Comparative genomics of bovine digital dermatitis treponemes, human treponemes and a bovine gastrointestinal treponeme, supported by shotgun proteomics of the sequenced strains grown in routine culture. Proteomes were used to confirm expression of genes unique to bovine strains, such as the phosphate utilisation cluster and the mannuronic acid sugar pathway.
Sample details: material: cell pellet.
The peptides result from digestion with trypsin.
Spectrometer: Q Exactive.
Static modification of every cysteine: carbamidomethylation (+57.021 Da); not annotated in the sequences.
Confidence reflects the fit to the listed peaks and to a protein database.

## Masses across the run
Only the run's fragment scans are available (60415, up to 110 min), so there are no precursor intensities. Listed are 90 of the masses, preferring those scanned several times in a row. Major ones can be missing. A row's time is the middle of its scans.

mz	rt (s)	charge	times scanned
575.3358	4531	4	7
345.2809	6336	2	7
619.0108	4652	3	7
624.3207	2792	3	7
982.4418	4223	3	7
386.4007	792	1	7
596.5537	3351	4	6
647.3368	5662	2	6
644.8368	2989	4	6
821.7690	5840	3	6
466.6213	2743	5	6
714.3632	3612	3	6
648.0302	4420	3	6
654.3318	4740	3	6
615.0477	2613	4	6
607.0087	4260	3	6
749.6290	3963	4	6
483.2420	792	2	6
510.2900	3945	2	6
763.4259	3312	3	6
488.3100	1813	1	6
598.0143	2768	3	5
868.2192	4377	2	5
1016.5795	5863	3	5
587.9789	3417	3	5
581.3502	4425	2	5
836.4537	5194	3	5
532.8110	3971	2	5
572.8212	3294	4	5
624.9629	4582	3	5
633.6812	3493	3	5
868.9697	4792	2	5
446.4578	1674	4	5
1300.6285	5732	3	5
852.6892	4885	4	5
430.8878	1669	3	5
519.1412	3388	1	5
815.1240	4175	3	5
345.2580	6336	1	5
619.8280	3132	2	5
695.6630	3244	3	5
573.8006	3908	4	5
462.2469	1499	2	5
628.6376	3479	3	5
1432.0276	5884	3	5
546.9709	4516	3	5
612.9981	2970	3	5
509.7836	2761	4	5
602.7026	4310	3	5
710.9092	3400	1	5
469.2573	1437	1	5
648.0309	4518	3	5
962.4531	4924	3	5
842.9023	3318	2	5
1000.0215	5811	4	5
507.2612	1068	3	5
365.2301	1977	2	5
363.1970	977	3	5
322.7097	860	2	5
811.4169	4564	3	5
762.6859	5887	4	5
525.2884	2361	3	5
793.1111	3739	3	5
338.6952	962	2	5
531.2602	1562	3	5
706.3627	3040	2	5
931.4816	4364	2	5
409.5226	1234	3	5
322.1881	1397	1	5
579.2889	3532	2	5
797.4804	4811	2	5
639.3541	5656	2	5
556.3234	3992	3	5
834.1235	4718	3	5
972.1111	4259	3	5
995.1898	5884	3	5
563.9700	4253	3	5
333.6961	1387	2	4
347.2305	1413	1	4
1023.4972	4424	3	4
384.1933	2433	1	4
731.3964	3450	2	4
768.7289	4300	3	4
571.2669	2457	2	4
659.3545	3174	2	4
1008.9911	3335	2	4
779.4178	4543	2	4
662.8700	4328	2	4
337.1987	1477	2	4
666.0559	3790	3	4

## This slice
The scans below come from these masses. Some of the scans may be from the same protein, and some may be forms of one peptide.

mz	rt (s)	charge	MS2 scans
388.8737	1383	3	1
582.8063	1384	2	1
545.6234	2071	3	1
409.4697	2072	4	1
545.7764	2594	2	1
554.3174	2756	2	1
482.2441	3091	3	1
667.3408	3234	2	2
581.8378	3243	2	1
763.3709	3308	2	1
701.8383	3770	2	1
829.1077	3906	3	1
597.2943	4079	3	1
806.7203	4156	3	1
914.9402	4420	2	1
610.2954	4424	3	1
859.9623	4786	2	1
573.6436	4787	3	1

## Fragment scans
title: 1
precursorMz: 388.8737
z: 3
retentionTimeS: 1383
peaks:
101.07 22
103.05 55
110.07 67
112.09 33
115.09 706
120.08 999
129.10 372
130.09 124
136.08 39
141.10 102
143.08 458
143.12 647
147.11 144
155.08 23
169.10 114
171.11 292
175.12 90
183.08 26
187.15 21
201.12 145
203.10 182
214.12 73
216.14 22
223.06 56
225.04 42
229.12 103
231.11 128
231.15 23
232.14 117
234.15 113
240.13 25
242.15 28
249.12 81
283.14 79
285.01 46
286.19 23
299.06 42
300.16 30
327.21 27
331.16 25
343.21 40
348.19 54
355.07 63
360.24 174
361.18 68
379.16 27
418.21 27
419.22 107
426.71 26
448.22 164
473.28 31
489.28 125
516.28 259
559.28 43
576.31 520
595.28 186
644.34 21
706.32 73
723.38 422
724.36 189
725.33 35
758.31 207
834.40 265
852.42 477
Fragment assignments:
y1 +K: 147.11
y3 +GR: 360.24
y4 +E: 489.28
y5 +S: 576.31
y6 +F: 723.38
y7 +E: 852.42
y7²⁺: 426.71
b2 +AA: 143.08
b3 +A: 214.12
y1-H2O: 129.10
y1-NH3: 130.09
y2-NH3: 286.19
y3-NH3: 343.21
y5-NH3: 559.28
a2: 115.09
int. AV-CO: 143.12
int. AV: 171.11
int. VE-CO: 201.12
int. VE: 229.12
int. AAV: 242.15
int. AVE: 300.16
immonium R-NH3: 112.09
immonium F: 120.08
Candidates:
1. AAAVEFSEGRK - 99%

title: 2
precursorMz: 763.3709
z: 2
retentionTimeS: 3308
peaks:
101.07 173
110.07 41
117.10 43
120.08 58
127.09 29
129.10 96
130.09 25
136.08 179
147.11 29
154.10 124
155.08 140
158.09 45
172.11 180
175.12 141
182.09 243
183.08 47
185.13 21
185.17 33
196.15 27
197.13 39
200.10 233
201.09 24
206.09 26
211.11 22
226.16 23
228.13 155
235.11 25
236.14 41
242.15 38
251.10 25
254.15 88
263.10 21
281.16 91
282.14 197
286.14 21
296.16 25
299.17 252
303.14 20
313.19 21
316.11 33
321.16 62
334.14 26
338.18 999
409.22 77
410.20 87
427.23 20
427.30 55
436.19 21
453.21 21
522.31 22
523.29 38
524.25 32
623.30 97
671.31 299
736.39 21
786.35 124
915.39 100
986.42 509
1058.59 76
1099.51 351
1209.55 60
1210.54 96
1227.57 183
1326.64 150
Fragment assignments:
y1 +R: 175.12
y2 +Y: 338.18
y3 +D: 453.21
y4 +A: 524.25
y5 +F: 671.31
y6 +D: 786.35
y7 +E: 915.39
y8 +A: 986.42
y9 +L: 1099.51
y10 +Q: 1227.57
y11 +V: 1326.64
b2 +QA: 200.10
b3 +V: 299.17
b4 +Q: 427.23
y1-NH3: 158.09
y2-NH3: 321.16
y3-NH3: 436.19
y10-H2O: 1209.55
y10-NH3: 1210.54
b2-H2O: 182.09
b2-NH3: 183.08
b3-H2O: 281.16
b3-NH3: 282.14
b4-H2O: 409.22
b4-NH3: 410.20
b5-H2O: 522.31
b5-NH3: 523.29
a1: 101.07
a2: 172.11
int. LA: 185.13
int. AE: 201.09
int. VQ: 228.13
int. DF-CO: 235.11
int. QL: 242.15
int. DF: 263.10
int. QLA: 313.19
int. AED: 316.11
int. DFA: 334.14
immonium F: 120.08
immonium Y: 136.08
Candidates:
1. QAVQLAEDFADYR - 99%
Apparently also in the isolation window: GDIYKGELQLIPPKLPESYK (3+), giving y1 147.11, b3 286.14, y5 623.30, y6 736.39, y9 1058.59

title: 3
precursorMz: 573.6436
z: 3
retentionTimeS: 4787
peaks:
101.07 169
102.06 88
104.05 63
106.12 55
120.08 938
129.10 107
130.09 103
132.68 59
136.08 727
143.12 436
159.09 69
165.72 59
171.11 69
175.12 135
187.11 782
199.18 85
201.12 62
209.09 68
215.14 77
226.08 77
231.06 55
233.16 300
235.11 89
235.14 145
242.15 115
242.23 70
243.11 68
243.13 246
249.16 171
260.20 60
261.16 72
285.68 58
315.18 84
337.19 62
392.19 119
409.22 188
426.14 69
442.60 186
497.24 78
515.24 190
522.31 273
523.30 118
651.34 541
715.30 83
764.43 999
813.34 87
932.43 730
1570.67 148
Fragment assignments:
y1 +R: 175.12
y3 +FS: 409.22
y4 +I: 522.31
y5 +E: 651.34
y6 +L: 764.43
b5: 515.24
y3-NH3: 392.19
immonium Q: 101.07
immonium E: 102.06
immonium F: 120.08
Candidates:
1. SDIQAVQNVLEIFSR - 90%

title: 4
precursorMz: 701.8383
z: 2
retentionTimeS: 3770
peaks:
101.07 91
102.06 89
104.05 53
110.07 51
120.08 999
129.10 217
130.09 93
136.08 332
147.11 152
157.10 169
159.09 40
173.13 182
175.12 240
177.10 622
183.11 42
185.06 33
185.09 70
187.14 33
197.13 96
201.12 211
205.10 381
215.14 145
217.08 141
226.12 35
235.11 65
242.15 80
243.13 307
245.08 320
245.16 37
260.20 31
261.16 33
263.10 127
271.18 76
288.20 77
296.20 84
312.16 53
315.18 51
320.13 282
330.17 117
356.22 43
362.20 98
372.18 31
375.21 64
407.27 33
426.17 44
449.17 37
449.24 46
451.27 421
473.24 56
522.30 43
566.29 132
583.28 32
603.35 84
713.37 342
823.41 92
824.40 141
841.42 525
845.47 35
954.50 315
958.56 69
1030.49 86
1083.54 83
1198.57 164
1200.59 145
Fragment assignments:
y1 +R: 175.12
y2 +I: 288.20
y3 +Y: 451.27
y4 +D: 566.29
y5 +F: 713.37
y6 +Q: 841.42
y7 +I: 954.50
y8 +E: 1083.54
y9 +D: 1198.57
b2 +GF: 205.10
b3 +D: 320.13
b4 +E: 449.17
y2-NH3: 271.18
y6-H2O: 823.41
y6-NH3: 824.40
a2: 177.10
int. EI-CO: 215.14
int. DE-CO: 217.08
int. FD-CO: 235.11
int. IQ: 242.15
int. EI: 243.13
int. DE: 245.08
int. FD: 263.10
int. FDY: 426.17
immonium Q: 101.07
immonium E: 102.06
immonium F: 120.08
immonium Y: 136.08
Candidates:
1. GFDEIQFDYIR - 99%

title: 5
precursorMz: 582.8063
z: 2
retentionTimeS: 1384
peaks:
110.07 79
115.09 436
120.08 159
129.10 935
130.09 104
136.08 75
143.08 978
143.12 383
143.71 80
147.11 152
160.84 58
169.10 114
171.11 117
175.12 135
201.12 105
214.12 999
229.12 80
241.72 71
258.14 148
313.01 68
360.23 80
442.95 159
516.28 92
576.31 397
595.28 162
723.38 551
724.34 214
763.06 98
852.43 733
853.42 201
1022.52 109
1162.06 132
Same neutral mass as scan 1, in a different charge state and at about the same time. Shared peaks include that scan's b2, b3, y1, y3, y5, y6 and y7.
Fragment assignments:
y1 +K: 147.11
y3 +GR: 360.23
y5 +SE: 576.31
y6 +F: 723.38
y7 +E: 852.43
y9 +AV: 1022.52
b2 +AA: 143.08
b3 +A: 214.12
y1-H2O: 129.10
y1-NH3: 130.09
a2: 115.09
int. AV-CO: 143.12
int. AV: 171.11
int. VE-CO: 201.12
int. VE: 229.12
immonium F: 120.08
Candidates:
1. AAAVEFSEGRK - 99%

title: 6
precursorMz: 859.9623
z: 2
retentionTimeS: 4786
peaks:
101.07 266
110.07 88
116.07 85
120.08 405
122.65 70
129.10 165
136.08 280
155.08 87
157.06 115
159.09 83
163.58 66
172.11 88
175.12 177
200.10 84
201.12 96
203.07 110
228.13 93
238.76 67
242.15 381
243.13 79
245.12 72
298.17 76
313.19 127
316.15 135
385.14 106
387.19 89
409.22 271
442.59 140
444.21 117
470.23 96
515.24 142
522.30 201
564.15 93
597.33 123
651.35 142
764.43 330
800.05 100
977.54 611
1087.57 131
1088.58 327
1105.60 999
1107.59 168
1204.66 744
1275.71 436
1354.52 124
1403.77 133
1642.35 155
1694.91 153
The same neutral mass as scan 3, in a different charge state and at about the same time. Shared peaks include that scan's b5, y1, y3, y4, y5 and y6.
Fragment assignments:
y1 +R: 175.12
y3 +FS: 409.22
y4 +I: 522.30
y5 +E: 651.35
y6 +L: 764.43
y8 +NV: 977.54
y9 +Q: 1105.60
y10 +V: 1204.66
y11 +A: 1275.71
y12 +Q: 1403.77
b2 +SD: 203.07
b3 +I: 316.15
b4 +Q: 444.21
b5 +A: 515.24
y2-NH3: 245.12
y9-NH3: 1088.58
int. QA-CO: 172.11
int. QA: 200.10
int. VQ: 228.13
int. IQ: 242.15
int. LE: 243.13
int. IQA: 313.19
immonium Q: 101.07
immonium F: 120.08
Candidates:
1. SDIQAVQNVLEIFSR - 99%

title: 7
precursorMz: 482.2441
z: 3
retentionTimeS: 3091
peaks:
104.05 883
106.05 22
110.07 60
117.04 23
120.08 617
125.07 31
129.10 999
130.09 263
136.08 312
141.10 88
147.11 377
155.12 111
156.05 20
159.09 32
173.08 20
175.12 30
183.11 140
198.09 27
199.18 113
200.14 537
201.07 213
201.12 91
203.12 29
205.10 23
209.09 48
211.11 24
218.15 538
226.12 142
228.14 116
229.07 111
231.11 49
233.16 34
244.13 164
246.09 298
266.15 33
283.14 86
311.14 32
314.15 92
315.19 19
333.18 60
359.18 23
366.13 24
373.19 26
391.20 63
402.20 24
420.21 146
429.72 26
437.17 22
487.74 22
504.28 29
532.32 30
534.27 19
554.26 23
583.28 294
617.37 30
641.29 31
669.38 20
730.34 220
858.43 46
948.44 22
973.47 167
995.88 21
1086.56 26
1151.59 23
Fragment assignments:
y1 +K: 147.11
y2 +A: 218.15
y3 +D: 333.18
y4 +S: 420.21
y5 +Y: 583.28
y6 +F: 730.34
y7 +K: 858.43
y7²⁺: 429.72
y8 +D: 973.47
y9 +I: 1086.56
b2 +MN: 246.09
b3 +I: 359.18
y1-H2O: 129.10
y1-NH3: 130.09
y2-H2O: 200.14
y2-NH3: 201.12
y4-H2O: 402.20
b2-NH3: 229.07
b11-NH3²⁺: 641.29
int. NI: 228.14
int. DK: 244.13
int. FY-CO: 283.14
int. FY: 311.14
int. YSD: 366.13
int. DKF: 391.20
int. YSDA: 437.17
int. IDKF: 504.28
int. DKFY: 554.26
immonium M: 104.05
immonium F: 120.08
immonium Y: 136.08
Candidates:
1. MNIIDKFYSDAK - 99%

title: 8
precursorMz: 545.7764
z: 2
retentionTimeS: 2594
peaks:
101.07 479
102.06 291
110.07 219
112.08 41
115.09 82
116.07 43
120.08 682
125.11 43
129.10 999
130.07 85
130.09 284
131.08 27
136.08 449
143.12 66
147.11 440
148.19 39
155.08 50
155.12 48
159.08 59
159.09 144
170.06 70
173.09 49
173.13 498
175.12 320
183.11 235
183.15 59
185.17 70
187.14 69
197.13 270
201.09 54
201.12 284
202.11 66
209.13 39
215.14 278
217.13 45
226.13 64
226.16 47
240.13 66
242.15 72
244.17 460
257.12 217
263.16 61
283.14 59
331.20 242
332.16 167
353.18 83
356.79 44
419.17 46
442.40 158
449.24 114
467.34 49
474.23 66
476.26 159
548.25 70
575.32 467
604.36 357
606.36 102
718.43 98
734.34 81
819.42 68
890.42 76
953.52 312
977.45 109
Fragment assignments:
y1 +K: 147.11
y2 +P: 244.17
y3 +S: 331.20
y5 +PF: 575.32
y8 +AED: 890.42
b2 +LS: 201.12
y1-H2O: 129.10
y1-NH3: 130.09
y2-H2O: 226.16
b2-H2O: 183.11
a2: 173.13
int. PFS: 332.16
immonium E: 102.06
immonium F: 120.08
Candidates:
1. LSAEDPFSPK - 99%

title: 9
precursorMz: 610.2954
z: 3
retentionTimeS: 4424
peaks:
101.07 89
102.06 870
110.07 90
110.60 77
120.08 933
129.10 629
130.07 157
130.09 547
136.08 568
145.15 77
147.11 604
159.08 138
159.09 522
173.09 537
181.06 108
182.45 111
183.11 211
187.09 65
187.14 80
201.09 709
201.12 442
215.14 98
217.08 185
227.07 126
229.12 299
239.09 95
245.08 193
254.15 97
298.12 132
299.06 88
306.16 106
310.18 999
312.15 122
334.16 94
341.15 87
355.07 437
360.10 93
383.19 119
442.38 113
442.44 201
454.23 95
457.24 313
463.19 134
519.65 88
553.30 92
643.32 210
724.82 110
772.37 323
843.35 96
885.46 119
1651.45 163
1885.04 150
Fragment assignments:
y1 +K: 147.11
y2 +Y: 310.18
y3 +F: 457.24
y4 +W: 643.32
y5 +E: 772.37
y6 +I: 885.46
b2 +AE: 201.09
y1-H2O: 129.10
y1-NH3: 130.09
b4-H2O: 383.19
b5-H2O: 454.23
a2: 173.09
int. SA: 159.08
int. IS-H2O: 183.11
int. IS: 201.12
int. DE-CO: 217.08
int. DE-H2O: 227.07
int. ID: 229.12
int. DE: 245.08
int. WF-CO: 306.16
int. WF: 334.16
int. EWF: 463.19
immonium E: 102.06
immonium F: 120.08
immonium Y: 136.08
immonium W: 159.09
Candidates:
1. AEISAIDEDIEWFYK - 99%

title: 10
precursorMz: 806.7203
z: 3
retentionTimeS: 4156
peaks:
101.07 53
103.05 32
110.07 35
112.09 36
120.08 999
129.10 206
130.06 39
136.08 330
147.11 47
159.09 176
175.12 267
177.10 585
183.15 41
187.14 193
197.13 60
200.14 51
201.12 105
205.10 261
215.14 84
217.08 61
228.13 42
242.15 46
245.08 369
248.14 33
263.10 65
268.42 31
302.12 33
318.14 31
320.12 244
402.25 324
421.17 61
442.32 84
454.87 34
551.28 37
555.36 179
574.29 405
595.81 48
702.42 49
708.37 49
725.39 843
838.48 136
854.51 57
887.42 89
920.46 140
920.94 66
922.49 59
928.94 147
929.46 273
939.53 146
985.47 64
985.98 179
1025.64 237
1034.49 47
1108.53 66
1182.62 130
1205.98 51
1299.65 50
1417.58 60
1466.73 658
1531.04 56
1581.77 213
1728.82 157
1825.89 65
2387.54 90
Compared with scan 4, this peptide measures about 1015.48 Da heavier. The peaks in common include scan 4's b2, b3 and y1. Shifted by that mass: scan 4's y3 to 1466.73 (y12 here), y4 to 1581.77 (y13 here), y5 to 1728.82 (y14 here).
Fragment assignments:
y1 +R: 175.12
y3 +NL: 402.25
y5 +GD: 574.29
y8 +PTD: 887.42
y9 +F: 1034.49
y10²⁺ +R: 595.81
y12 +YI: 1466.73
y13 +D: 1581.77
y14 +F: 1728.82
y15²⁺ +Q: 928.94
b2 +GF: 205.10
b3 +D: 320.12
b3-H2O: 302.12
a2: 177.10
int. NL-CO: 200.14
int. TD: 217.08
int. NL: 228.13
int. IQ: 242.15
int. DE: 245.08
int. FD: 263.10
immonium Q: 101.07
immonium R-NH3: 112.09
immonium F: 120.08
immonium Y: 136.08
Candidates:
1. GFDEIQFDYIRFPTDGDNLR - 99%

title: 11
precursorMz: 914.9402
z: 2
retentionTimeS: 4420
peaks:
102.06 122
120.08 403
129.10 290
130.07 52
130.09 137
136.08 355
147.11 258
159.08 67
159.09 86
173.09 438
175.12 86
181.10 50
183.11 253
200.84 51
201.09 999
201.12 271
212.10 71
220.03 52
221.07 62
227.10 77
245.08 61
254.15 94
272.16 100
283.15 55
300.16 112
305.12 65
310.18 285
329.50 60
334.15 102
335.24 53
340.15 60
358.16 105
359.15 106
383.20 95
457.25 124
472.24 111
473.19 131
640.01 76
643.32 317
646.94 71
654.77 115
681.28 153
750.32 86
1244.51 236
The same neutral mass as scan 9, in a different charge state and at about the same time. The peaks in common include scan 9's b2, y1, y2, y3 and y4.
Fragment assignments:
y1 +K: 147.11
y2 +Y: 310.18
y3 +F: 457.25
y4 +W: 643.32
b2 +AE: 201.09
b5 +ISA: 472.24
y1-H2O: 129.10
y1-NH3: 130.09
b4-H2O: 383.20
a2: 173.09
int. SA: 159.08
int. IS-H2O: 183.11
int. IS: 201.12
int. DE: 245.08
int. ISA-H2O: 254.15
int. ISA: 272.16
int. AID: 300.16
int. WF: 334.15
int. IDE-H2O: 340.15
int. IDE: 358.16
int. IDED: 473.19
immonium E: 102.06
immonium F: 120.08
immonium Y: 136.08
immonium W: 159.09
Candidates:
1. AEISAIDEDIEWFYK - 90%

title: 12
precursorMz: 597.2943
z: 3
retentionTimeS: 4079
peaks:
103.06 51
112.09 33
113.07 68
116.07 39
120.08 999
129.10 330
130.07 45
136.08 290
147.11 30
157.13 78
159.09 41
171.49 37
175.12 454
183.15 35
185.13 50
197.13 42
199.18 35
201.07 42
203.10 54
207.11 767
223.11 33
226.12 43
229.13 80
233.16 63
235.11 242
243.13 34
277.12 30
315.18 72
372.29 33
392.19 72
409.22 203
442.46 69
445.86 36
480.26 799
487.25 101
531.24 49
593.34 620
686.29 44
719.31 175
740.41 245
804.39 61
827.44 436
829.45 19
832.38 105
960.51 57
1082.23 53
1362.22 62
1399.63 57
Fragment assignments:
y1 +R: 175.12
y3 +YA: 409.22
y4 +A: 480.26
y5 +L: 593.34
y6 +F: 740.41
y7 +S: 827.44
b7: 719.31
b8 +L: 832.38
y2-NH3: 229.13
y3-NH3: 392.19
int. AL-CO: 157.13
int. AL: 185.13
int. SF-CO: 207.11
int. SF: 235.11
immonium R-NH3: 112.09
immonium F: 120.08
immonium Y: 136.08
Candidates:
1. GMDKESALMSFLAYAR - 90%
2. GMDKESAIMSFLAYAR - 10%
The sequence fits with Ile and with Leu.

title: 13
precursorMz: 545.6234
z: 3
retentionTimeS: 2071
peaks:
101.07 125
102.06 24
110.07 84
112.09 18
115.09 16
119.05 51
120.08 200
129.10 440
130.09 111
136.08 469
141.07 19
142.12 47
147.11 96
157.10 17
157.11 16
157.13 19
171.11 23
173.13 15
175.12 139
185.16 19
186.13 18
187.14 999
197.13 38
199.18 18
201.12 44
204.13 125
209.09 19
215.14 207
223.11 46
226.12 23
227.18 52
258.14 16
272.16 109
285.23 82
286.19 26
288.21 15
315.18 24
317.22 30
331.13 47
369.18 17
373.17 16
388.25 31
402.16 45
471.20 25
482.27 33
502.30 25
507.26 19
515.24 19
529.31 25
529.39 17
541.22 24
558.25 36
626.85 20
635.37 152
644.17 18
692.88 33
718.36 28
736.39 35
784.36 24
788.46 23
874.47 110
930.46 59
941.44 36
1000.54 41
Fragment assignments:
y1 +R: 175.12
y4 +LIK: 529.39
y7 +GSD: 788.46
y9 +PD: 1000.54
y11²⁺ +IR: 635.37
y12²⁺ +D: 692.88
y13²⁺ +S: 736.39
y1-H2O: 157.11
y2-NH3: 286.19
y11-NH3²⁺: 626.85
a2: 223.11
int. GSDL: 373.17
int. DIRP: 482.27
immonium R-NH3: 112.09
immonium Y: 136.08
Candidates:
1. YSDIRPDGSDLIKR - 99%

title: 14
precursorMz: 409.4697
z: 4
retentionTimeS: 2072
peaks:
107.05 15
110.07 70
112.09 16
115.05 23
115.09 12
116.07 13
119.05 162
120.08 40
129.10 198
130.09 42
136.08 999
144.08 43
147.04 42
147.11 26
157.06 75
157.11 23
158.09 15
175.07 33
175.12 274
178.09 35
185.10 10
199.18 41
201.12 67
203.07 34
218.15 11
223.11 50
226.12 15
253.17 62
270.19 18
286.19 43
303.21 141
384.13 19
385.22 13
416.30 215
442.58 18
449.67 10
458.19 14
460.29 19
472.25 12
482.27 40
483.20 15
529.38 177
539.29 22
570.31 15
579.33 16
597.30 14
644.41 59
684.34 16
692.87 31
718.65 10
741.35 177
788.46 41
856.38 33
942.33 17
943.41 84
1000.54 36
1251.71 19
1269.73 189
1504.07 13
Same neutral mass as scan 13, in a different charge state and at about the same time. Shared peaks include scan 13's y1, y4, y7, y9 and y12²⁺.
Fragment assignments:
y1 +R: 175.12
y2 +K: 303.21
y3 +I: 416.30
y4 +L: 529.38
y5 +D: 644.41
y7 +GS: 788.46
y9 +PD: 1000.54
y11 +IR: 1269.73
y12²⁺ +D: 692.87
y1-H2O: 157.11
y1-NH3: 158.09
y2-NH3: 286.19
y10-NH3²⁺: 570.31
y11-H2O: 1251.71
a2: 223.11
int. SD-CO: 175.07
int. SD: 203.07
int. IR: 270.19
int. DIR: 385.22
int. SDIR: 472.25
int. DIRP: 482.27
immonium R-NH3: 112.09
immonium Y: 136.08
Candidates:
1. YSDIRPDGSDLIKR - 99%

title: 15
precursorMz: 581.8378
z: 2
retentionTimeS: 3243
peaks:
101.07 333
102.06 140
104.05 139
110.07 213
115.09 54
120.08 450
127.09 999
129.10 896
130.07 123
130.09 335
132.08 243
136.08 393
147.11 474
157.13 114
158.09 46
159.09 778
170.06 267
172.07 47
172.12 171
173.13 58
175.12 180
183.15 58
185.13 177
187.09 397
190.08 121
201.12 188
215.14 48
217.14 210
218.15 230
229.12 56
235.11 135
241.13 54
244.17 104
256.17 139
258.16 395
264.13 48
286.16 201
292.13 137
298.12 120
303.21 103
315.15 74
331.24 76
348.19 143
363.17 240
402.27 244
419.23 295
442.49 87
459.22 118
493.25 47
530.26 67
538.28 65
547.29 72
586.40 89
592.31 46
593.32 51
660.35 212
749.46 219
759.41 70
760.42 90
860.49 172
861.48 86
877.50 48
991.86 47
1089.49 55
Fragment assignments:
y1 +K: 147.11
y2 +A: 218.15
y3 +I: 331.24
y4 +A: 402.27
y6 +AI: 586.40
y7 +Y: 749.46
b2 +VW: 286.16
y1-H2O: 129.10
y1-NH3: 130.09
y2-NH3: 201.12
y8-NH3: 860.49
a2: 258.16
int. AIA: 256.17
int. YAI: 348.19
int. QYA: 363.17
int. YAIA: 419.23
immonium Q: 101.07
immonium Y: 136.08
immonium W: 159.09
Candidates:
1. VWQYAIAIAK - 98%

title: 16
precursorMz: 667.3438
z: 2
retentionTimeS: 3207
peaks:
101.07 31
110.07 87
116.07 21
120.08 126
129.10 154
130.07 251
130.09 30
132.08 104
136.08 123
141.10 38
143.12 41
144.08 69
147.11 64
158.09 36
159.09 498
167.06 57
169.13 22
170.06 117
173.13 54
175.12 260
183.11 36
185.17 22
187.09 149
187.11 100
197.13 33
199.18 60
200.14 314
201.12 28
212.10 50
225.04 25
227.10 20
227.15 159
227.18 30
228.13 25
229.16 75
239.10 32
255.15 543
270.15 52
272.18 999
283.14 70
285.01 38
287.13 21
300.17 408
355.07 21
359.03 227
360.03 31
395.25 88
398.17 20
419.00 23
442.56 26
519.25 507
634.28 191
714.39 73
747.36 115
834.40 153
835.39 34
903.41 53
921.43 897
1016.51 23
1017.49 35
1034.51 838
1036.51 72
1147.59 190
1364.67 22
Fragment assignments:
y1 +R: 175.12
y4 +SQE: 519.25
y5 +D: 634.28
y6 +I: 747.36
y7 +S: 834.40
y8 +S: 921.43
y9 +I: 1034.51
y10 +L: 1147.59
b2 +WL: 300.17
y1-NH3: 158.09
y2-NH3: 287.13
y9-H2O: 1016.51
y9-NH3: 1017.49
b3-H2O: 395.25
a2: 272.18
int. IS-CO: 173.13
int. IS-H2O: 183.11
int. LI-CO: 199.18
int. IS: 201.12
int. LI: 227.18
immonium Q: 101.07
immonium W: 159.09
Candidates:
1. WLISSIDSQER - 99%

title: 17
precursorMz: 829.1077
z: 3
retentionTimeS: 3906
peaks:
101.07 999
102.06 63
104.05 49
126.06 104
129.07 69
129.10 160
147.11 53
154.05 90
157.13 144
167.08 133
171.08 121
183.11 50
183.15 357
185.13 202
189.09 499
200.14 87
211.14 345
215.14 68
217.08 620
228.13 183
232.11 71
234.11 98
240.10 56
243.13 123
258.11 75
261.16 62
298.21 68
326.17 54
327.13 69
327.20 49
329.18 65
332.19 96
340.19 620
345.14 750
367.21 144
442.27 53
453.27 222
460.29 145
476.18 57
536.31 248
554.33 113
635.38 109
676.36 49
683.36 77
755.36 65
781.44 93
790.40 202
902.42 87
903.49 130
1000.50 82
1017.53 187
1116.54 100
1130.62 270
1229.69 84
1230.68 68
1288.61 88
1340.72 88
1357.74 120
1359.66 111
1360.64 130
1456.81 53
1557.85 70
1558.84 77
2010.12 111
Fragment assignments: no assignments
Candidates: no peptide assigned

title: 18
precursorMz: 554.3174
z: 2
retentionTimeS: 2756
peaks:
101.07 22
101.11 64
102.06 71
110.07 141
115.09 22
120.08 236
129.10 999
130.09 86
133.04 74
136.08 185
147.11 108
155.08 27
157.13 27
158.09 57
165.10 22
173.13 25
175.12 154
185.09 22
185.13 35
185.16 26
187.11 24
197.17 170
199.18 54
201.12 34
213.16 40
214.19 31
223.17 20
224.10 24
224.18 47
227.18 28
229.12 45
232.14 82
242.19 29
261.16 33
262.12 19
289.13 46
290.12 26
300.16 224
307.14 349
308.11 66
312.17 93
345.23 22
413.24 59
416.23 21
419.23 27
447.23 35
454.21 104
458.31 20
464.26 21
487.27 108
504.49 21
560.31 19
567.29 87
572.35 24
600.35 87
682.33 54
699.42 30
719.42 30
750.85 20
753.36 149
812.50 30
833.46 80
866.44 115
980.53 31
Fragment assignments:
y1 +K: 147.11
y2 +C: 307.14
y3 +F: 454.21
y4 +L: 567.29
y5 +D: 682.33
y6 +A: 753.36
y7 +I: 866.44
b2 +KI: 242.19
y1-H2O: 129.10
y1-NH3: 130.09
y2-H2O: 289.13
y2-NH3: 290.12
b2-H2O: 224.18
a1: 101.11
a2: 214.19
int. IAD: 300.16
int. IIAD: 413.24
int. ADLF: 447.23
immonium F: 120.08
immonium C(cam): 133.04
Candidates:
1. KIIADLFCK - 99%
Apparently also in the isolation window: M(+15.99)ENFNLIGR (2+), giving y1 175.12, y2 232.14, y3 345.23, y4 458.31, y5 572.35, y6 719.42, y7 833.46

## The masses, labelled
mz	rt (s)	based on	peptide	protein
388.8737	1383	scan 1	AAAVEFSEGRK	Uncharacterized protein (A0AAF1DBE4)
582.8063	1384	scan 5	AAAVEFSEGRK	Uncharacterized protein (A0AAF1DBE4)
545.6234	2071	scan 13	YSDIRPDGSDLIKR	DUF4015 domain-containing protein (A0AAE6IRY8)
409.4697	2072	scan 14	YSDIRPDGSDLIKR	DUF4015 domain-containing protein (A0AAE6IRY8)
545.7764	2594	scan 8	LSAEDPFSPK	Uncharacterized protein (A0AAE6IWL3)
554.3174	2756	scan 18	KIIADLFCK	Uncharacterized protein (A0AAF1DBE4)
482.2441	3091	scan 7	MNIIDKFYSDAK	Uncharacterized protein (A0AAF1DBE4)
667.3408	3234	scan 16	WLISSIDSQER	Uncharacterized protein (A0AAE6IWL3)
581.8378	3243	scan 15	VWQYAIAIAK	DUF4015 domain-containing protein (A0AAE6IRY8)
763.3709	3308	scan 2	QAVQLAEDFADYR	Uncharacterized protein (A0AAF1DBE4)
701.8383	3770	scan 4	GFDEIQFDYIR	DUF4015 domain-containing protein (A0AAE6IRY8)
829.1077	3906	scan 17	not assigned	-
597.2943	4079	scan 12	GMDKESALMSFLAYAR	DUF4015 domain-containing protein (A0AAE6IRY8)
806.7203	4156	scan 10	GFDEIQFDYIRFPTDGDNLR	DUF4015 domain-containing protein (A0AAE6IRY8)
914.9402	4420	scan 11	AEISAIDEDIEWFYK	Uncharacterized protein (A0AAF1DBE4)
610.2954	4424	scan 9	AEISAIDEDIEWFYK	Uncharacterized protein (A0AAF1DBE4)
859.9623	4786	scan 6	SDIQAVQNVLEIFSR	Uncharacterized protein (A0AAE6IWL3)
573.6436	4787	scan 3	SDIQAVQNVLEIFSR	Uncharacterized protein (A0AAE6IWL3)

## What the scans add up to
- Scans 1, 2, 5, 7, 9, 11 and 18: 5 peptides of Uncharacterized protein (FUT82_00915, A0AAF1DBE4, Treponema phagedenis). These scans cover residues 1-12, 15-33, 41-53 and 56-70 of its 125 residues.
- Scans 3, 6, 8 and 16: 3 peptides of Uncharacterized protein (FUT82_15990, A0AAE6IWL3, Treponema phagedenis). These scans cover residues 108-122, 482-491 and 517-527 of its 551 residues.
- Scans 4, 10, 12, 13, 14 and 15: 5 peptides of DUF4015 domain-containing protein (FUT82_04125, A0AAE6IRY8, Treponema phagedenis). These scans cover residues 494-503, 509-528, 538-553 and 682-695 of its 695 residues.